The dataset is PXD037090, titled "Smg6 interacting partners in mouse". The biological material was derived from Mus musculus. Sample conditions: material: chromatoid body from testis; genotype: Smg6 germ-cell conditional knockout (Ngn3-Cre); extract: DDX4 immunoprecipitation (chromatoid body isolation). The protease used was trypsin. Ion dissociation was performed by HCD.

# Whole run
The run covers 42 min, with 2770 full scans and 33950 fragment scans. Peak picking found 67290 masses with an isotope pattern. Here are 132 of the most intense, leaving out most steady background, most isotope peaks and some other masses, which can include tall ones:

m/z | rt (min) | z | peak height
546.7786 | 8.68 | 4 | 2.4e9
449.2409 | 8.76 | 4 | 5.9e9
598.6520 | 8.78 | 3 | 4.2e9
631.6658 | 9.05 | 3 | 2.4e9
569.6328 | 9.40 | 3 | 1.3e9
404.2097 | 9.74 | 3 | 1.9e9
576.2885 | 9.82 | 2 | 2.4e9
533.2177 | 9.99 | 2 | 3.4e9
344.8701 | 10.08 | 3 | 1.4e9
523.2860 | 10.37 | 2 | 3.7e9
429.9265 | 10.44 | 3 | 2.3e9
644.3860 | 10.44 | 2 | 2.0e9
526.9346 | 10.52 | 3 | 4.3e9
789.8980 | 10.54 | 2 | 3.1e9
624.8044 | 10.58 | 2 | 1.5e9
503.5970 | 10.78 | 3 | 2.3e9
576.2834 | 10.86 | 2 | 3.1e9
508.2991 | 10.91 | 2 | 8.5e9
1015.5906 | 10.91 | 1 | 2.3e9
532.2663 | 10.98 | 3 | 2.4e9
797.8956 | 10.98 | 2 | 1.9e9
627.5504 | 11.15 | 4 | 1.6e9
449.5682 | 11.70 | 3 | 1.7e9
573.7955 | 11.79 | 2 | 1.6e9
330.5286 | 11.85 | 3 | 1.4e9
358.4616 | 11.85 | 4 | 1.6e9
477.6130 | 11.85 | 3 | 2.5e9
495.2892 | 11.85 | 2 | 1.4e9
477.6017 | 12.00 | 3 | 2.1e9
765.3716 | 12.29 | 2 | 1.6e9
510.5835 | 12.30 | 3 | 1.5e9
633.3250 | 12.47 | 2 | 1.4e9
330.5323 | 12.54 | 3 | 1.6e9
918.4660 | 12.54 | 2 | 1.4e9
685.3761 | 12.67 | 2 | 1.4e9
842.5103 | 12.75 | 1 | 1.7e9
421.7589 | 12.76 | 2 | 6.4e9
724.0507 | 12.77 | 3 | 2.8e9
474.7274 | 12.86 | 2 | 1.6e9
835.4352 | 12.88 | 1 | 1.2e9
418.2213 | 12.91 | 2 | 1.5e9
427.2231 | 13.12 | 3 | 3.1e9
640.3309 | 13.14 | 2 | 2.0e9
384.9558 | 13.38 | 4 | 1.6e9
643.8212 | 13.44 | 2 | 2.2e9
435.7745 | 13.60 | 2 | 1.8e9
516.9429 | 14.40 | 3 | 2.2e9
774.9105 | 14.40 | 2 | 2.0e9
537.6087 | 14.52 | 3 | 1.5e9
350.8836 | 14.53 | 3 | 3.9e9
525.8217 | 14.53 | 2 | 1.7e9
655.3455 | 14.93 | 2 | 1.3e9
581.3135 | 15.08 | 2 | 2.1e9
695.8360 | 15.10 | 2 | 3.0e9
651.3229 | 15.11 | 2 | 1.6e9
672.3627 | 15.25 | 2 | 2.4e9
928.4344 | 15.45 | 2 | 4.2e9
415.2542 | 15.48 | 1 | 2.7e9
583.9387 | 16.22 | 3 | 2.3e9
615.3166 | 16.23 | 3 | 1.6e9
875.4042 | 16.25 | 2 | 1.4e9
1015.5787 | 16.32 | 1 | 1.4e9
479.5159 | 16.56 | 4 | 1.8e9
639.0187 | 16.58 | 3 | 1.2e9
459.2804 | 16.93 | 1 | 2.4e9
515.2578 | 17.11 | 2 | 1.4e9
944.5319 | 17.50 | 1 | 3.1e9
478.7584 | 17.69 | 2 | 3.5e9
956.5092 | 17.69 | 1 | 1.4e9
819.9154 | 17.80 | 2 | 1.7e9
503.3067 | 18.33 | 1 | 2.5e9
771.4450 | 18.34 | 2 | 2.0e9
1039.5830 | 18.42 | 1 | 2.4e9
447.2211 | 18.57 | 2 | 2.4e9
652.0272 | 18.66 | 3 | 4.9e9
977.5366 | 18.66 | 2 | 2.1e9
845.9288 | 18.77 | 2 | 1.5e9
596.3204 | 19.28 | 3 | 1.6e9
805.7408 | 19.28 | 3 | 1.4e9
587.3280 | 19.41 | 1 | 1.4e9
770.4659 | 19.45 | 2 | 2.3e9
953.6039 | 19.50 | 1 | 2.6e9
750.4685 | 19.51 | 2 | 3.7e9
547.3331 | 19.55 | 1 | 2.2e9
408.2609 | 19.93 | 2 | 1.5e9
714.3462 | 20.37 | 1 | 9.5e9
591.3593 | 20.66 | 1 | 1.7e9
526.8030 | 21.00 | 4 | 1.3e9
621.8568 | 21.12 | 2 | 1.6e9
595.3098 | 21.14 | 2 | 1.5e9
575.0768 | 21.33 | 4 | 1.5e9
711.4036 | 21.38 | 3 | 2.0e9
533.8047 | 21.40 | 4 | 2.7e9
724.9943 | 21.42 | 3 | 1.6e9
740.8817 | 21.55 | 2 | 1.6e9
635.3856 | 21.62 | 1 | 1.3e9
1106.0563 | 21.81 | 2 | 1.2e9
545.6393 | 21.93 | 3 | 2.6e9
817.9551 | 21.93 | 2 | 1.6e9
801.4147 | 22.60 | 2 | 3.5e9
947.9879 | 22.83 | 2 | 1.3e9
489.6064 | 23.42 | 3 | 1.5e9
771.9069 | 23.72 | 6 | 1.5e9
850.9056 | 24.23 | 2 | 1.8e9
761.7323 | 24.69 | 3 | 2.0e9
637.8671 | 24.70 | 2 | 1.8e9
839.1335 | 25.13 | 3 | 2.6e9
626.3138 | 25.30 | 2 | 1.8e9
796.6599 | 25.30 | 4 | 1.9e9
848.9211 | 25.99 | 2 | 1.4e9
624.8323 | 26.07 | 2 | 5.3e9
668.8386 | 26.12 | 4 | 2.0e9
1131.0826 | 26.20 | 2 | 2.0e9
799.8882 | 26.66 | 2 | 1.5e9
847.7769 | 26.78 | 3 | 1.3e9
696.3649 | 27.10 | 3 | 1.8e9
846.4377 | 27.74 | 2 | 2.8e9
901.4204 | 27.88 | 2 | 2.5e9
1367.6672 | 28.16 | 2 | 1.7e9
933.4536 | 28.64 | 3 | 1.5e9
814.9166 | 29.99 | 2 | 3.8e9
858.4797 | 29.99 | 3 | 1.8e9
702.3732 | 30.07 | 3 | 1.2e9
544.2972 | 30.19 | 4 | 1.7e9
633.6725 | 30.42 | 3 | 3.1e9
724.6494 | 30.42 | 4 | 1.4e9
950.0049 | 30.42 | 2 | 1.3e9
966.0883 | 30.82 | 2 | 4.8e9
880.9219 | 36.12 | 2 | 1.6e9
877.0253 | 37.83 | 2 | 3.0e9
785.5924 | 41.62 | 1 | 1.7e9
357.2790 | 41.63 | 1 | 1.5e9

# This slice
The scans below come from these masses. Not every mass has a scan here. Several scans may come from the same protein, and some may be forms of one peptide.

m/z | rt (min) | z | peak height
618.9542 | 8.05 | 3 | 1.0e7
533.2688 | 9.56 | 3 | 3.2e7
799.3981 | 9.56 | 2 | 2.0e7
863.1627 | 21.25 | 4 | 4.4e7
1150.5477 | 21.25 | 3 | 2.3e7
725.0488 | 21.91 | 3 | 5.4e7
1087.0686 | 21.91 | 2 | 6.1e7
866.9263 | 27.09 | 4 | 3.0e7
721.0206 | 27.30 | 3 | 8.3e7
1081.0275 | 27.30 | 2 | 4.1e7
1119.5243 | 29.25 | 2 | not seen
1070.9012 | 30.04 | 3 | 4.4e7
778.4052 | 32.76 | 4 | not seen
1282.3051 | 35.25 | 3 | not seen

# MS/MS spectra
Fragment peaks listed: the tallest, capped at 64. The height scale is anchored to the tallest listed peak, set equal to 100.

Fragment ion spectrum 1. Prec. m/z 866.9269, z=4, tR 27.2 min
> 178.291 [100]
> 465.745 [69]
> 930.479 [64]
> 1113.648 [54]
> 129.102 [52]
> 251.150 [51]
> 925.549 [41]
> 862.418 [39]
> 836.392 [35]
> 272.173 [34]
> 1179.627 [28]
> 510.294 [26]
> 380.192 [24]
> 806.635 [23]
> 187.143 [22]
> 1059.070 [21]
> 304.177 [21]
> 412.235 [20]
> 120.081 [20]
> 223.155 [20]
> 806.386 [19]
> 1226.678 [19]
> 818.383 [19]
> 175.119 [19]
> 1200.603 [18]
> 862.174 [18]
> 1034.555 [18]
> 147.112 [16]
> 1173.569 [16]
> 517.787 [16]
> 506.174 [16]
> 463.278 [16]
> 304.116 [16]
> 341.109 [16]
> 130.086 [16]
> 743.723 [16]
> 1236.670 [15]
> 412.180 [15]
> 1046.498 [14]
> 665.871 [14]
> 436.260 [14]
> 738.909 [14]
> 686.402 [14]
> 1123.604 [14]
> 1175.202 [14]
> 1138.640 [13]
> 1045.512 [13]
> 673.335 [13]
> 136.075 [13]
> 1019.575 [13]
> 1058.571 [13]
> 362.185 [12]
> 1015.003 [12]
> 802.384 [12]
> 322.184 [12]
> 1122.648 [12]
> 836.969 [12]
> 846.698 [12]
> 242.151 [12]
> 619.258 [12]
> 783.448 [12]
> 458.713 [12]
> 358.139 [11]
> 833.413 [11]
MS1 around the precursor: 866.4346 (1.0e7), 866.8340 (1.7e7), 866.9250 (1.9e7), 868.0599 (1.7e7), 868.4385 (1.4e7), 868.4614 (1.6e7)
Best hit: ELHLNDNPMGDAGLKLLC(+57.02)EGLQDPQC(+57.02)RLEK isolated at M+1
Assignment confidence: about even
Source protein: Ribonuclease inhibitor (Rnh1, Q91VI7), if the peptide is right
Annotation: y1-H2O at 129.102, y1-NH3 at 130.086, y1 at 147.112, int AGL at 242.151, b3-H2O at 362.185, b3 at 380.192, b8-NH3^2 at 458.713, y7^2 at 465.745, b7-H2O at 818.383, b7 at 836.392, precursor-H2O^4 at 862.174, precursor-NH3^4 at 862.418, y7 at 930.479, y8 at 1045.512, y9 at 1173.569, y21^2 at 1200.603

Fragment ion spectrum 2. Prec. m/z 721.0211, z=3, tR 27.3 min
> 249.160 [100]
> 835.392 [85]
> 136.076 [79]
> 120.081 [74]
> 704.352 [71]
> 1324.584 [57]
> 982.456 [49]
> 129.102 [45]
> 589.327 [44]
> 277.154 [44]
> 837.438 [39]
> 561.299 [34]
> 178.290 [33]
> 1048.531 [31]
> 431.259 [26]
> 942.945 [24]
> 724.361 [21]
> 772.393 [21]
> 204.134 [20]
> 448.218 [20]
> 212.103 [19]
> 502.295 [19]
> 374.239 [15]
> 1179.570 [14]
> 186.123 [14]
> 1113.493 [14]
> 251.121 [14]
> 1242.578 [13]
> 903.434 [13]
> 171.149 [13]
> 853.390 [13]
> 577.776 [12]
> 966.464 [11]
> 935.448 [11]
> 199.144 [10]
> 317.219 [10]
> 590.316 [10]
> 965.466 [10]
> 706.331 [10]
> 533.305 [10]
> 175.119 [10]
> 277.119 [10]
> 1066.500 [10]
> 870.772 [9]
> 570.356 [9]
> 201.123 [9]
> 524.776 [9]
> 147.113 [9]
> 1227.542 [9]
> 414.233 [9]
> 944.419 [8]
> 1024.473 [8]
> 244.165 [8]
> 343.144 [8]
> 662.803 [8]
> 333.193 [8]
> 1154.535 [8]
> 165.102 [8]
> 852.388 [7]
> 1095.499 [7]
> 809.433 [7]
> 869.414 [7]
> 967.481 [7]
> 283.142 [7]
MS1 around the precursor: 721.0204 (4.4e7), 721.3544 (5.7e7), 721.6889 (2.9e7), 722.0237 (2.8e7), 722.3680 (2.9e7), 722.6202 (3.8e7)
Best hit: IYFGKDIPNMFMDSAGGLGK
Assignment confidence: almost certain
Source protein: Erlin-2 (Erlin2, Q8BFZ9)
Annotation: F immonium at 120.081, y1-H2O at 129.102, Y immonium at 136.076, y1 at 147.113, y2-H2O at 186.123, y2 at 204.134, int PN at 212.103, a2 at 249.160, b2 at 277.154, y3 at 317.219, int PNM at 343.144, y4 at 374.239, y5-NH3 at 414.233, y5 at 431.259, int FGKD at 448.218, y6 at 502.295, b9^2 at 524.776, y7 at 589.327, y13^2 at 662.803, y8 at 704.352, b6 at 724.361, y9 at 835.392, b7 at 837.438, y17^2 at 869.414, y18^2 at 942.945, y10 at 982.456, y19^2 at 1024.473, b9 at 1048.531, y11-H2O at 1095.499, y11 at 1113.493, b10 at 1179.570, y12 at 1227.542, y13 at 1324.584

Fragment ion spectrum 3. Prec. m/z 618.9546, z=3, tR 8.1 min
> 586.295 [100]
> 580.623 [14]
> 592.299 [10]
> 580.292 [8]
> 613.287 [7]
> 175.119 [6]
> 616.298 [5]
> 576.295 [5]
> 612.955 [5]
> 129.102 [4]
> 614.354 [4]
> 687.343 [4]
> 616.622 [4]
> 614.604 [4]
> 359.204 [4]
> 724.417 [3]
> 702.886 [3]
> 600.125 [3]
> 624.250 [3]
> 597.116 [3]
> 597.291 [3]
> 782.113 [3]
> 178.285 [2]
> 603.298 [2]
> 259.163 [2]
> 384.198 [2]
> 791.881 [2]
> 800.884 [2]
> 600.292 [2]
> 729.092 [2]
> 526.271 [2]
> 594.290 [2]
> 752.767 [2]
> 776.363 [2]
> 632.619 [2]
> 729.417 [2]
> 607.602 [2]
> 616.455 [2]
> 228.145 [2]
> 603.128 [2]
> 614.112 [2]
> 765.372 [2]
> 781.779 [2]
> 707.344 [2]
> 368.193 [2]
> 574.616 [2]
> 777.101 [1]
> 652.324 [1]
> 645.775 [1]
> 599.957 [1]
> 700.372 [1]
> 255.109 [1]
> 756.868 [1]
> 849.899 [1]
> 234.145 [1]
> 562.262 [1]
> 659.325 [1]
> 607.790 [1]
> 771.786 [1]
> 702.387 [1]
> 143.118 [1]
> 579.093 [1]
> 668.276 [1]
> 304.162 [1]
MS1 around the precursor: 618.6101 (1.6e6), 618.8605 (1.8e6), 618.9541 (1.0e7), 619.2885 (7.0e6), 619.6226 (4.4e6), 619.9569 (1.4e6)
Best hit: RASS(+79.97)AAPSGSGEAESVRR
Assignment confidence: about even
Not ruled out: RAS(+79.97)SAAPSGSGEAESVRR - less likely
Source protein: Pantothenate kinase 2, mitochondrial (Pank2, Q7M753)
Annotation (best match): y1 at 175.119, b2 at 228.145, y4^2 at 259.163, y6^2 at 359.204, b4-H3PO4 at 384.198, b6-H3PO4 at 526.271, precursor-H3PO4^3 at 586.295, y12-NH3^2 at 607.790, precursor-H2O^3 at 612.955, precursor-H2O^3+i at 613.287, y12^2 at 616.298, b6 at 624.250, y14^2 at 687.343, y6-NH3 at 700.372, y16-H3PO4^2 at 765.372, b17-H3PO4^2 at 791.881, y17-H3PO4^2 at 800.884

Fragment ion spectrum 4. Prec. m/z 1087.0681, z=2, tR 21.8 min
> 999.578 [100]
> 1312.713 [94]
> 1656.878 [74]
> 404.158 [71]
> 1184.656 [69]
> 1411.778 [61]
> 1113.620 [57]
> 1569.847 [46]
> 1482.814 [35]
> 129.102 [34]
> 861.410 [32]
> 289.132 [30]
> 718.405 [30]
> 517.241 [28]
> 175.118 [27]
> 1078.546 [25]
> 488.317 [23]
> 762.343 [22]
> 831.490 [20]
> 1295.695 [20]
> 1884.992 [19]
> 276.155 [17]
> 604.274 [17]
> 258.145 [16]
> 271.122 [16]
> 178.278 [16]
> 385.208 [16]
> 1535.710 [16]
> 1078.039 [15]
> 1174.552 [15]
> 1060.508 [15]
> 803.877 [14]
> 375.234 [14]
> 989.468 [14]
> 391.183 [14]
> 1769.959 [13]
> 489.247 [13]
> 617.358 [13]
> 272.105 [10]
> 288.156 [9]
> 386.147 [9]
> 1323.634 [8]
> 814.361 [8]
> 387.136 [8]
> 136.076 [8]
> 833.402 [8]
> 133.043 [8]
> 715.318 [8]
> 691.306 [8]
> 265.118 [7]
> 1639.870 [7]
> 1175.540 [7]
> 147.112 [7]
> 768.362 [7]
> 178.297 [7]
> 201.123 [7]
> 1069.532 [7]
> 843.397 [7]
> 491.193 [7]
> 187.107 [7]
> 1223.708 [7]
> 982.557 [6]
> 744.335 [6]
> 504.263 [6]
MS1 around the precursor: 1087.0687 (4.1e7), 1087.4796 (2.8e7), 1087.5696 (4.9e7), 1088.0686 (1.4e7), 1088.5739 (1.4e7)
Best hit: C(+57.02)KDISSAVQANPALTELSLR
Assignment confidence: almost certain
Source protein: Ribonuclease inhibitor (Rnh1, Q91VI7)
Annotation: a1 at 133.043, y1 at 175.118, int IS at 201.123, int SAV at 258.145, b2-H2O at 271.122, b2-NH3 at 272.105, int ISS at 288.156, b2 at 289.132, y3 at 375.234, b3-H2O at 386.147, b3-NH3 at 387.136, b3 at 404.158, y4 at 488.317, a4 at 489.247, b4 at 517.241, b5 at 604.274, y5 at 617.358, b6 at 691.306, y6 at 718.405, b7-H2O at 744.335, b7 at 762.343, y7 at 831.490, b8 at 861.410, y9-NH3 at 982.557, b9 at 989.468, y9 at 999.578, b10 at 1060.508, precursor-NH3^2 at 1078.546, y10 at 1113.620, b11 at 1174.552, y11 at 1184.656, y12-NH3 at 1295.695, y12 at 1312.713, y13 at 1411.778, y14 at 1482.814, y15 at 1569.847, y16-NH3 at 1639.870, y16 at 1656.878, y17 at 1769.959, y18 at 1884.992

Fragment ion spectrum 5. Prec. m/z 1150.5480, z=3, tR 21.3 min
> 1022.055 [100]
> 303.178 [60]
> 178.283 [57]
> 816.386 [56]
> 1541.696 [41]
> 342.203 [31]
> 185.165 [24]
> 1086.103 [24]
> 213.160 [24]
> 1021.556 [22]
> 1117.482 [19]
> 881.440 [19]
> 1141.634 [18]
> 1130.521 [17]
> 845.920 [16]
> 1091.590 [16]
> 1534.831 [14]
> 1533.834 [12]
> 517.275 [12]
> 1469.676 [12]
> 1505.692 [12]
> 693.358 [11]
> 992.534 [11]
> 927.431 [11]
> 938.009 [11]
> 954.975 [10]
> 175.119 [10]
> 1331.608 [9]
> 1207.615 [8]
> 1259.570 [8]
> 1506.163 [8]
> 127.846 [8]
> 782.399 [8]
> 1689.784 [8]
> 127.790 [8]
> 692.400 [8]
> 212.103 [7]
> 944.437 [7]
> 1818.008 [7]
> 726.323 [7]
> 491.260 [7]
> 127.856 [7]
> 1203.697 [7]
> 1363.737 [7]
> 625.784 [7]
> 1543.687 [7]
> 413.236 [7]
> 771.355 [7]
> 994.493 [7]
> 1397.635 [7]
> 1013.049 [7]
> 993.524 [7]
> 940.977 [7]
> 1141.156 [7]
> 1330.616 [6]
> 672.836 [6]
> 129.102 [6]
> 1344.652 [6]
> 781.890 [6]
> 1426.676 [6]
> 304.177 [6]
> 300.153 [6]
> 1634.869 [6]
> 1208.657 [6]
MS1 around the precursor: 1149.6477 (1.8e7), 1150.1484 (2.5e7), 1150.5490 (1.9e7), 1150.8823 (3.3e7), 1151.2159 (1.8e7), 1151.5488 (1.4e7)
Best hit: VLEVASGSGQHAAHFAQAFPNAEWQPSDVDQR
Assignment confidence: almost certain
Source protein: Methyltransferase-like 26 (Mettl26, Q9DCS2)
Annotation: y1 at 175.119, a2 at 185.165, int PN at 212.103, b2 at 213.160, int EVA at 300.153, y2 at 303.178, b3 at 342.203, y4 at 517.275, b14^2 at 672.836, int PNAEWQ at 726.323, y13^2 at 771.355, b16^2 at 781.890, b9-H2O at 782.399, y7 at 816.386, b17^2 at 845.920, b18^2 at 881.440, y8-NH3 at 927.431, y8 at 944.437, b19^2 at 954.975, b20-H2O^2 at 994.493, y9 at 1130.521, b13 at 1207.615, y10 at 1259.570, y11 at 1330.616, y11+i at 1331.608, b14 at 1344.652, y25^2 at 1397.635, y27^2 at 1469.676, y13 at 1541.696

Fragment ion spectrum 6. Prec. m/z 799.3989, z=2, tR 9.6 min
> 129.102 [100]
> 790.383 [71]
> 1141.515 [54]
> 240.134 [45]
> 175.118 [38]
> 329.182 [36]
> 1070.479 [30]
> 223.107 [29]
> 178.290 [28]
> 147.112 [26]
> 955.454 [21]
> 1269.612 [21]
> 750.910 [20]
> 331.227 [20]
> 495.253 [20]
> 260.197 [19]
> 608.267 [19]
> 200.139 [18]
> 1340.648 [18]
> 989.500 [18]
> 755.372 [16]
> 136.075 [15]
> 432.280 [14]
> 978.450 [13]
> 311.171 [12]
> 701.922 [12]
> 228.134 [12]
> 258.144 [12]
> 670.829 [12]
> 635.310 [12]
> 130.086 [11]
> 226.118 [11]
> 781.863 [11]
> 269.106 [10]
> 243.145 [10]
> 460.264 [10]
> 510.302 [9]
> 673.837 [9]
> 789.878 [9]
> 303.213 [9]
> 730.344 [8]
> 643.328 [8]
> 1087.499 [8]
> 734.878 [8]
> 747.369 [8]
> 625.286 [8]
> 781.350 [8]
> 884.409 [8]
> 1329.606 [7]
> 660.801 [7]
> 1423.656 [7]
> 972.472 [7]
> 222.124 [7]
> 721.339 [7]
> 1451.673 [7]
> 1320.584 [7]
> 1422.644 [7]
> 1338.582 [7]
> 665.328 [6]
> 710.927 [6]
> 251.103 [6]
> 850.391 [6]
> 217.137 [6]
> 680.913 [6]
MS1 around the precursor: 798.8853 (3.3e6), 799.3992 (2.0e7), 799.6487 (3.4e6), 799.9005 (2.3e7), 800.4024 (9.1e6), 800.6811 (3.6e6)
Best hit: EKAKADAEC(+57.02)YTALK
Assignment confidence: almost certain
Source protein: Erlin-2 (Erlin2, Q8BFZ9)
Annotation: y1-H2O at 129.102, y1-NH3 at 130.086, Y immonium at 136.075, y1 at 147.112, int KA at 200.139, b2-H2O at 240.134, b2 at 258.144, y2 at 260.197, b3-H2O at 311.171, b3 at 329.182, y4 at 432.280, b5-H2O at 510.302, y11^2 at 635.310, b12-H2O^2 at 660.801, y12^2 at 670.829, y13^2 at 734.878, y6 at 755.372, precursor-H2O^2 at 790.383, y7 at 884.409, y8 at 955.454, y9 at 1070.479, y10 at 1141.515, y11 at 1269.612, b12-H2O at 1320.584, y12 at 1340.648, b13 at 1451.673

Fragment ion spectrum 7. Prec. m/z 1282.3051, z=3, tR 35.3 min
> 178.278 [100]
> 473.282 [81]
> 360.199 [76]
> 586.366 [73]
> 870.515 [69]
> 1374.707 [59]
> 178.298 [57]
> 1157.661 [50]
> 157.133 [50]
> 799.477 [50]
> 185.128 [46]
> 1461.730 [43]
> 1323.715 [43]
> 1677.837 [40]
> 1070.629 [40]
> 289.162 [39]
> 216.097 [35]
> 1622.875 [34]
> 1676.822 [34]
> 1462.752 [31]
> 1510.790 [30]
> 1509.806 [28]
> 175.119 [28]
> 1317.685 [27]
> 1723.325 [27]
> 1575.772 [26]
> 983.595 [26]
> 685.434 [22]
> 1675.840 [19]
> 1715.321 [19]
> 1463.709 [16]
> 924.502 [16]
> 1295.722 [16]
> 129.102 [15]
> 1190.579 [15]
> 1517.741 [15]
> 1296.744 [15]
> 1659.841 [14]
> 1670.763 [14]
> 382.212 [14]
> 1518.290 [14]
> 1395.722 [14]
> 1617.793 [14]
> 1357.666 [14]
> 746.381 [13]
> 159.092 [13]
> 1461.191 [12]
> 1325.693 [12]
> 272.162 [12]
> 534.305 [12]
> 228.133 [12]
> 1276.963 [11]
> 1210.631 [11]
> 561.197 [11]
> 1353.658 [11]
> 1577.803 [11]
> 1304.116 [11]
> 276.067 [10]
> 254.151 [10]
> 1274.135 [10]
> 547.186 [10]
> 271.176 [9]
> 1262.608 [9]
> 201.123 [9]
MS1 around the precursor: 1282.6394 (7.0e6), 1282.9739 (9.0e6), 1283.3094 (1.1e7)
Best hit: ALSQPDTVLRELWLGDC(+57.02)DVTNSGC(+57.02)SSLANVLLANR
Assignment confidence: almost certain
Source protein: Ribonuclease inhibitor (Rnh1, Q91VI7)
Annotation: a2 at 157.133, W immonium at 159.092, y1 at 175.119, b2 at 185.128, int LS at 201.123, int SQ at 216.097, b3-H2O at 254.151, b3 at 272.162, int DC(+57.02) at 276.067, y2 at 289.162, y3 at 360.199, b4-H2O at 382.212, y4 at 473.282, y5 at 586.366, y6 at 685.434, y7 at 799.477, y8 at 870.515, y9 at 983.595, y10 at 1070.629, y11 at 1157.661, b11 at 1210.631, a12 at 1295.722, y12 at 1317.685, b12 at 1323.715, y13 at 1374.707, y14 at 1461.730, b13 at 1509.806, y15 at 1575.772, b14 at 1622.875, y16 at 1676.822, y16+i at 1677.837, y31^2 at 1723.325

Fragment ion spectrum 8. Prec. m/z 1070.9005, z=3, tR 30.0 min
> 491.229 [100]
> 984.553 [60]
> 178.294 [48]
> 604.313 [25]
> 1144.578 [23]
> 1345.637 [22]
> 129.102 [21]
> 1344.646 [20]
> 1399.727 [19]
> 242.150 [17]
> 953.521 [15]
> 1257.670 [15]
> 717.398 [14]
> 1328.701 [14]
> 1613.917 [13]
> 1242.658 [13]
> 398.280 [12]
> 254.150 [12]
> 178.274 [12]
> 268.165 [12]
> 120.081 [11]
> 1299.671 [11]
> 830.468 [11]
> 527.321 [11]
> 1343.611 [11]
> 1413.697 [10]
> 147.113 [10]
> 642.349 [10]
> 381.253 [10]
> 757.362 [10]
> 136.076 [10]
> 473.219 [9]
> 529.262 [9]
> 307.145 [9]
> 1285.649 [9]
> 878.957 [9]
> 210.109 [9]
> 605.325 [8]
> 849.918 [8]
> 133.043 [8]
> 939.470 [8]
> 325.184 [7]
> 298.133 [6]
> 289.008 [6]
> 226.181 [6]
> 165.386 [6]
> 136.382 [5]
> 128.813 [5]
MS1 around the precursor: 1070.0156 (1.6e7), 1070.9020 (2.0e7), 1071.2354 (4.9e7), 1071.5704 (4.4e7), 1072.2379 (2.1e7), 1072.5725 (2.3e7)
Best hit: ASLQELDLSSNKLGNAGIAALC(+57.02)PGLLLPSC(+57.02)K
Assignment confidence: highly likely
Source protein: Ribonuclease inhibitor (Rnh1, Q91VI7)
Annotation: y1-H2O at 129.102, C(cam) immonium at 133.043, y1 at 147.113, int LQ at 242.150, b3-H2O at 254.150, int PGL at 268.165, y2 at 307.145, int PGLL at 381.253, y4-H2O at 473.219, y4 at 491.229, b5 at 529.262, y5 at 604.313, b6 at 642.349, y6 at 717.398, b7 at 757.362, y7 at 830.468, b9-H2O at 939.470, y9 at 984.553, y10 at 1144.578, y11 at 1257.670, y12 at 1328.701, b13 at 1399.727

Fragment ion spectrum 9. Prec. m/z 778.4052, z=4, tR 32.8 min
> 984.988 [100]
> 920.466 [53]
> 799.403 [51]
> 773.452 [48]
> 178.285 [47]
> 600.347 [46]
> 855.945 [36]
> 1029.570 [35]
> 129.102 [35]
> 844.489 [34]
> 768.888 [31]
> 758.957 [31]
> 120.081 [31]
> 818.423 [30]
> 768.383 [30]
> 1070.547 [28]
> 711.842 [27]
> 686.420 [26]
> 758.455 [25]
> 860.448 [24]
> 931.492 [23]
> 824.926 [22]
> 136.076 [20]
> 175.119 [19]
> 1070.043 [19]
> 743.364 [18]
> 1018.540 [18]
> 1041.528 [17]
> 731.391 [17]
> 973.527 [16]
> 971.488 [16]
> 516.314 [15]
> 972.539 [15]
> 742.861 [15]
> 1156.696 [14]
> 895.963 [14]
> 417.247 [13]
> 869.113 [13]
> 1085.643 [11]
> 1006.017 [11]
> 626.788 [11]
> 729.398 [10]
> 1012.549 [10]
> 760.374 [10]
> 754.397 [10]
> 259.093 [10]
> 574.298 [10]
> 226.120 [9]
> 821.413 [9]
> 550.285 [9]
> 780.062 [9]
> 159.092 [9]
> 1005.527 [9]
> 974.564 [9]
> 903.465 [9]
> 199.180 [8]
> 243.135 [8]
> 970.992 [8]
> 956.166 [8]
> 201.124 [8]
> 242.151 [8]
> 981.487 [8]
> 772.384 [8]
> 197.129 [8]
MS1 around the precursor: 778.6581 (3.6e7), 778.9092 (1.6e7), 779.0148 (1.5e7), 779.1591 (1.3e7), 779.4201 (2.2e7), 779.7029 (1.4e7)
Best hit: C(+57.02)RNPEWGLRDTVLLEELGQASGLVLER
Assignment confidence: almost certain
Source protein: Methyltransferase-like 26 (Mettl26, Q9DCS2)
Annotation: W immonium at 159.092, y1 at 175.119, int TV at 201.124, int LE at 243.135, int EE at 259.093, y3 at 417.247, y4 at 516.314, y6 at 686.420, b12^2 at 742.861, b12^2+i at 743.364, y7 at 773.452, b20^3 at 780.062, b13^2 at 799.403, y8 at 844.489, b14^2 at 855.945, b15^2 at 920.466, y9 at 972.539, b16^2 at 984.988, y10-NH3 at 1012.549, y10 at 1029.570, b17^2 at 1041.528, b18^2 at 1070.043, b18^2+i at 1070.547

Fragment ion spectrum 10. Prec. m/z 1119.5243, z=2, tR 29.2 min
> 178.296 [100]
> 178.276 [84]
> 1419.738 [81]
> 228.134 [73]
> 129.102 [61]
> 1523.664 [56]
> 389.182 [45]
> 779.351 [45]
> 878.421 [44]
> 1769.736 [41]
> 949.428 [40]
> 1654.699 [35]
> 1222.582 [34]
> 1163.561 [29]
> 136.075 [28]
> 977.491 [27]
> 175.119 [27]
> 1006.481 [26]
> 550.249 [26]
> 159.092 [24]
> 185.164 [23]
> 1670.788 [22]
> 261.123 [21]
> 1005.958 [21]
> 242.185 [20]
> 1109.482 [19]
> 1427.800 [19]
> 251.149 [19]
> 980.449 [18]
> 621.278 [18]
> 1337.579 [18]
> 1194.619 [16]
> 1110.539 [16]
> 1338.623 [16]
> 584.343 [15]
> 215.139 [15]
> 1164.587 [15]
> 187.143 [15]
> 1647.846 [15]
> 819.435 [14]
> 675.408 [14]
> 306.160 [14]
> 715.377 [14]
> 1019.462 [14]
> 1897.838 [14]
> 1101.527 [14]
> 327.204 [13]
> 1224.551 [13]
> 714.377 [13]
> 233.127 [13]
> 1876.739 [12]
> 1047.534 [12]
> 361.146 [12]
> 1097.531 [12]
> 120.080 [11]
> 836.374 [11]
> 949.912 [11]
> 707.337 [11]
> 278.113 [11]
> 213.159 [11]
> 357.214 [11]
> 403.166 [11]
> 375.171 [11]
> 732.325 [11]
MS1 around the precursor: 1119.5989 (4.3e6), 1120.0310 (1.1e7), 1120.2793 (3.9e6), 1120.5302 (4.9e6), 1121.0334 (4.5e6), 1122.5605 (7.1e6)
Best hit: VQLKDMGEDLEC(+57.02)LC(+57.02)QIMR
Assignment confidence: almost certain
Source protein: Eukaryotic translation initiation factor 4 gamma 2 (Eif4g2, Q62448)
Annotation: y1 at 175.119, b2 at 228.134, y2 at 306.160, int LKD at 357.214, int KDM at 375.171, int LEC(+57.02) at 403.166, b5 at 584.343, b11-NH3^2 at 621.278, y5 at 707.337, b6 at 715.377, y15^2 at 949.428, y7 at 980.449, y16^2 at 1005.958, y8 at 1109.482, precursor-H2O^2 at 1110.539, y9 at 1222.582, y10 at 1337.579, y12 at 1523.664, y13 at 1654.699, y14 at 1769.736, y15 at 1897.838

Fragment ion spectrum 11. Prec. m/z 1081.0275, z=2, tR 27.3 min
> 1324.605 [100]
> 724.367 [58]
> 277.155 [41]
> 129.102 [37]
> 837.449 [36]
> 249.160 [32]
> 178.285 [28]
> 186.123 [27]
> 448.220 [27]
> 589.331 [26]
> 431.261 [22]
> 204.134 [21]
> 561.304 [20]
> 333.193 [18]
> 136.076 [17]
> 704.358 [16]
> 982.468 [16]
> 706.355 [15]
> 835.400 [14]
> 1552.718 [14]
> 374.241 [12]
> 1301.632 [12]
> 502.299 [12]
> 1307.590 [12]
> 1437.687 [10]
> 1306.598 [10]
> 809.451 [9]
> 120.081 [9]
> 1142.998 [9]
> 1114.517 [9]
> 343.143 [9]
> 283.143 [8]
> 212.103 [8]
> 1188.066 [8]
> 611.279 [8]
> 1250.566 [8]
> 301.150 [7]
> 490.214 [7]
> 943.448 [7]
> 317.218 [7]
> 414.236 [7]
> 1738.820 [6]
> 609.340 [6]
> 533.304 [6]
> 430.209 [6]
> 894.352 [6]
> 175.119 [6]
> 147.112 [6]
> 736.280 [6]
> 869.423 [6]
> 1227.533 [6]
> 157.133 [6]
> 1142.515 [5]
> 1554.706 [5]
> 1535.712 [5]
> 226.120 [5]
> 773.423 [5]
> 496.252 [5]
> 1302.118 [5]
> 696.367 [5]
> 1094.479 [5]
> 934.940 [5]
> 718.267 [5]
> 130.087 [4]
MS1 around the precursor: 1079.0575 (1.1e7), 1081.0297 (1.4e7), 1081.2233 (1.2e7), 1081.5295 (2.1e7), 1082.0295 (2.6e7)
The same neutral mass as scan 2, in a different charge state and at about the same time. Recurring here: scan 2's y5, y6, y7, y8, y9, y10, y13 and y17^2.
Best hit: IYFGKDIPNMFMDSAGGLGK
Assignment confidence: almost certain
Source protein: Erlin-2 (Erlin2, Q8BFZ9)
Annotation: F immonium at 120.081, y1-H2O at 129.102, y1-NH3 at 130.087, Y immonium at 136.076, y1 at 147.112, y2-H2O at 186.123, y2 at 204.134, int PN at 212.103, a2 at 249.160, b2 at 277.155, int GKD at 301.150, y3 at 317.218, int FGK at 333.193, int PNM at 343.143, y4 at 374.241, y5-NH3 at 414.236, y5 at 431.261, int FGKD at 448.220, int PNMF at 490.214, y6 at 502.299, y7 at 589.331, b5 at 609.340, a6 at 696.367, y8 at 704.358, b6-H2O at 706.355, b6 at 724.367, int PNMFMD at 736.280, a7 at 809.451, y9 at 835.400, b7 at 837.449, y17^2 at 869.423, y10 at 982.468, y13-H2O at 1306.598, y13-H2O+i at 1307.590, y13 at 1324.605, y14 at 1437.687, y15 at 1552.718, b13-H2O at 1554.706

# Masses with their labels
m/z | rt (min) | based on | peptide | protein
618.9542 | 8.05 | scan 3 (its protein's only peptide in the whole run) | RASS(+79.97)AAPSGSGEAESVRR (site uncertain) | Pank2 (rests on one peptide)
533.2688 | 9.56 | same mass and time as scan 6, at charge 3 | EKAKADAEC(+57.02)YTALK | Erlin2
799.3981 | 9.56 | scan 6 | EKAKADAEC(+57.02)YTALK | Erlin2
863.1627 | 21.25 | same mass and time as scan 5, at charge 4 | VLEVASGSGQHAAHFAQAFPNAEWQPSDVDQR | Mettl26
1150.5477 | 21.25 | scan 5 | VLEVASGSGQHAAHFAQAFPNAEWQPSDVDQR | Mettl26
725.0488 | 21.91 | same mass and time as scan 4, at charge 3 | C(+57.02)KDISSAVQANPALTELSLR | Rnh1
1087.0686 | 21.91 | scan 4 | C(+57.02)KDISSAVQANPALTELSLR | Rnh1
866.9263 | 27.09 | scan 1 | ELHLNDNPMGDAGLKLLC(+57.02)EGLQDPQC(+57.02)RLEK isolated at M+1 (uncertain) | Rnh1, if the peptide is right
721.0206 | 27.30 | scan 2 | IYFGKDIPNMFMDSAGGLGK | Erlin2
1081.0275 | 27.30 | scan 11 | IYFGKDIPNMFMDSAGGLGK | Erlin2
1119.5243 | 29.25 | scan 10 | VQLKDMGEDLEC(+57.02)LC(+57.02)QIMR | Eif4g2
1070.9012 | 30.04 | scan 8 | ASLQELDLSSNKLGNAGIAALC(+57.02)PGLLLPSC(+57.02)K | Rnh1
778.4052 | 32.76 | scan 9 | C(+57.02)RNPEWGLRDTVLLEELGQASGLVLER | Mettl26
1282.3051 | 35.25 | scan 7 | ALSQPDTVLRELWLGDC(+57.02)DVTNSGC(+57.02)SSLANVLLANR | Rnh1

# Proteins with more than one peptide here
- Scans 2, 6 and 11: 2 peptides of Erlin-2 (Erlin2, Q8BFZ9). These scans cover residues 254-267 and 295-314 of its 340 residues.
- Scans 4, 7 and 8: 3 peptides of Ribonuclease inhibitor (Rnh1, Q91VI7). These scans cover residues 40-59, 222-252 and 359-393 of its 456 residues. Scan 1 may belong here too.
- Scans 5 and 9: 2 peptides of Methyltransferase-like 26 (Mettl26, Q9DCS2). These scans cover residues 31-62 and 162-188 of its 204 residues.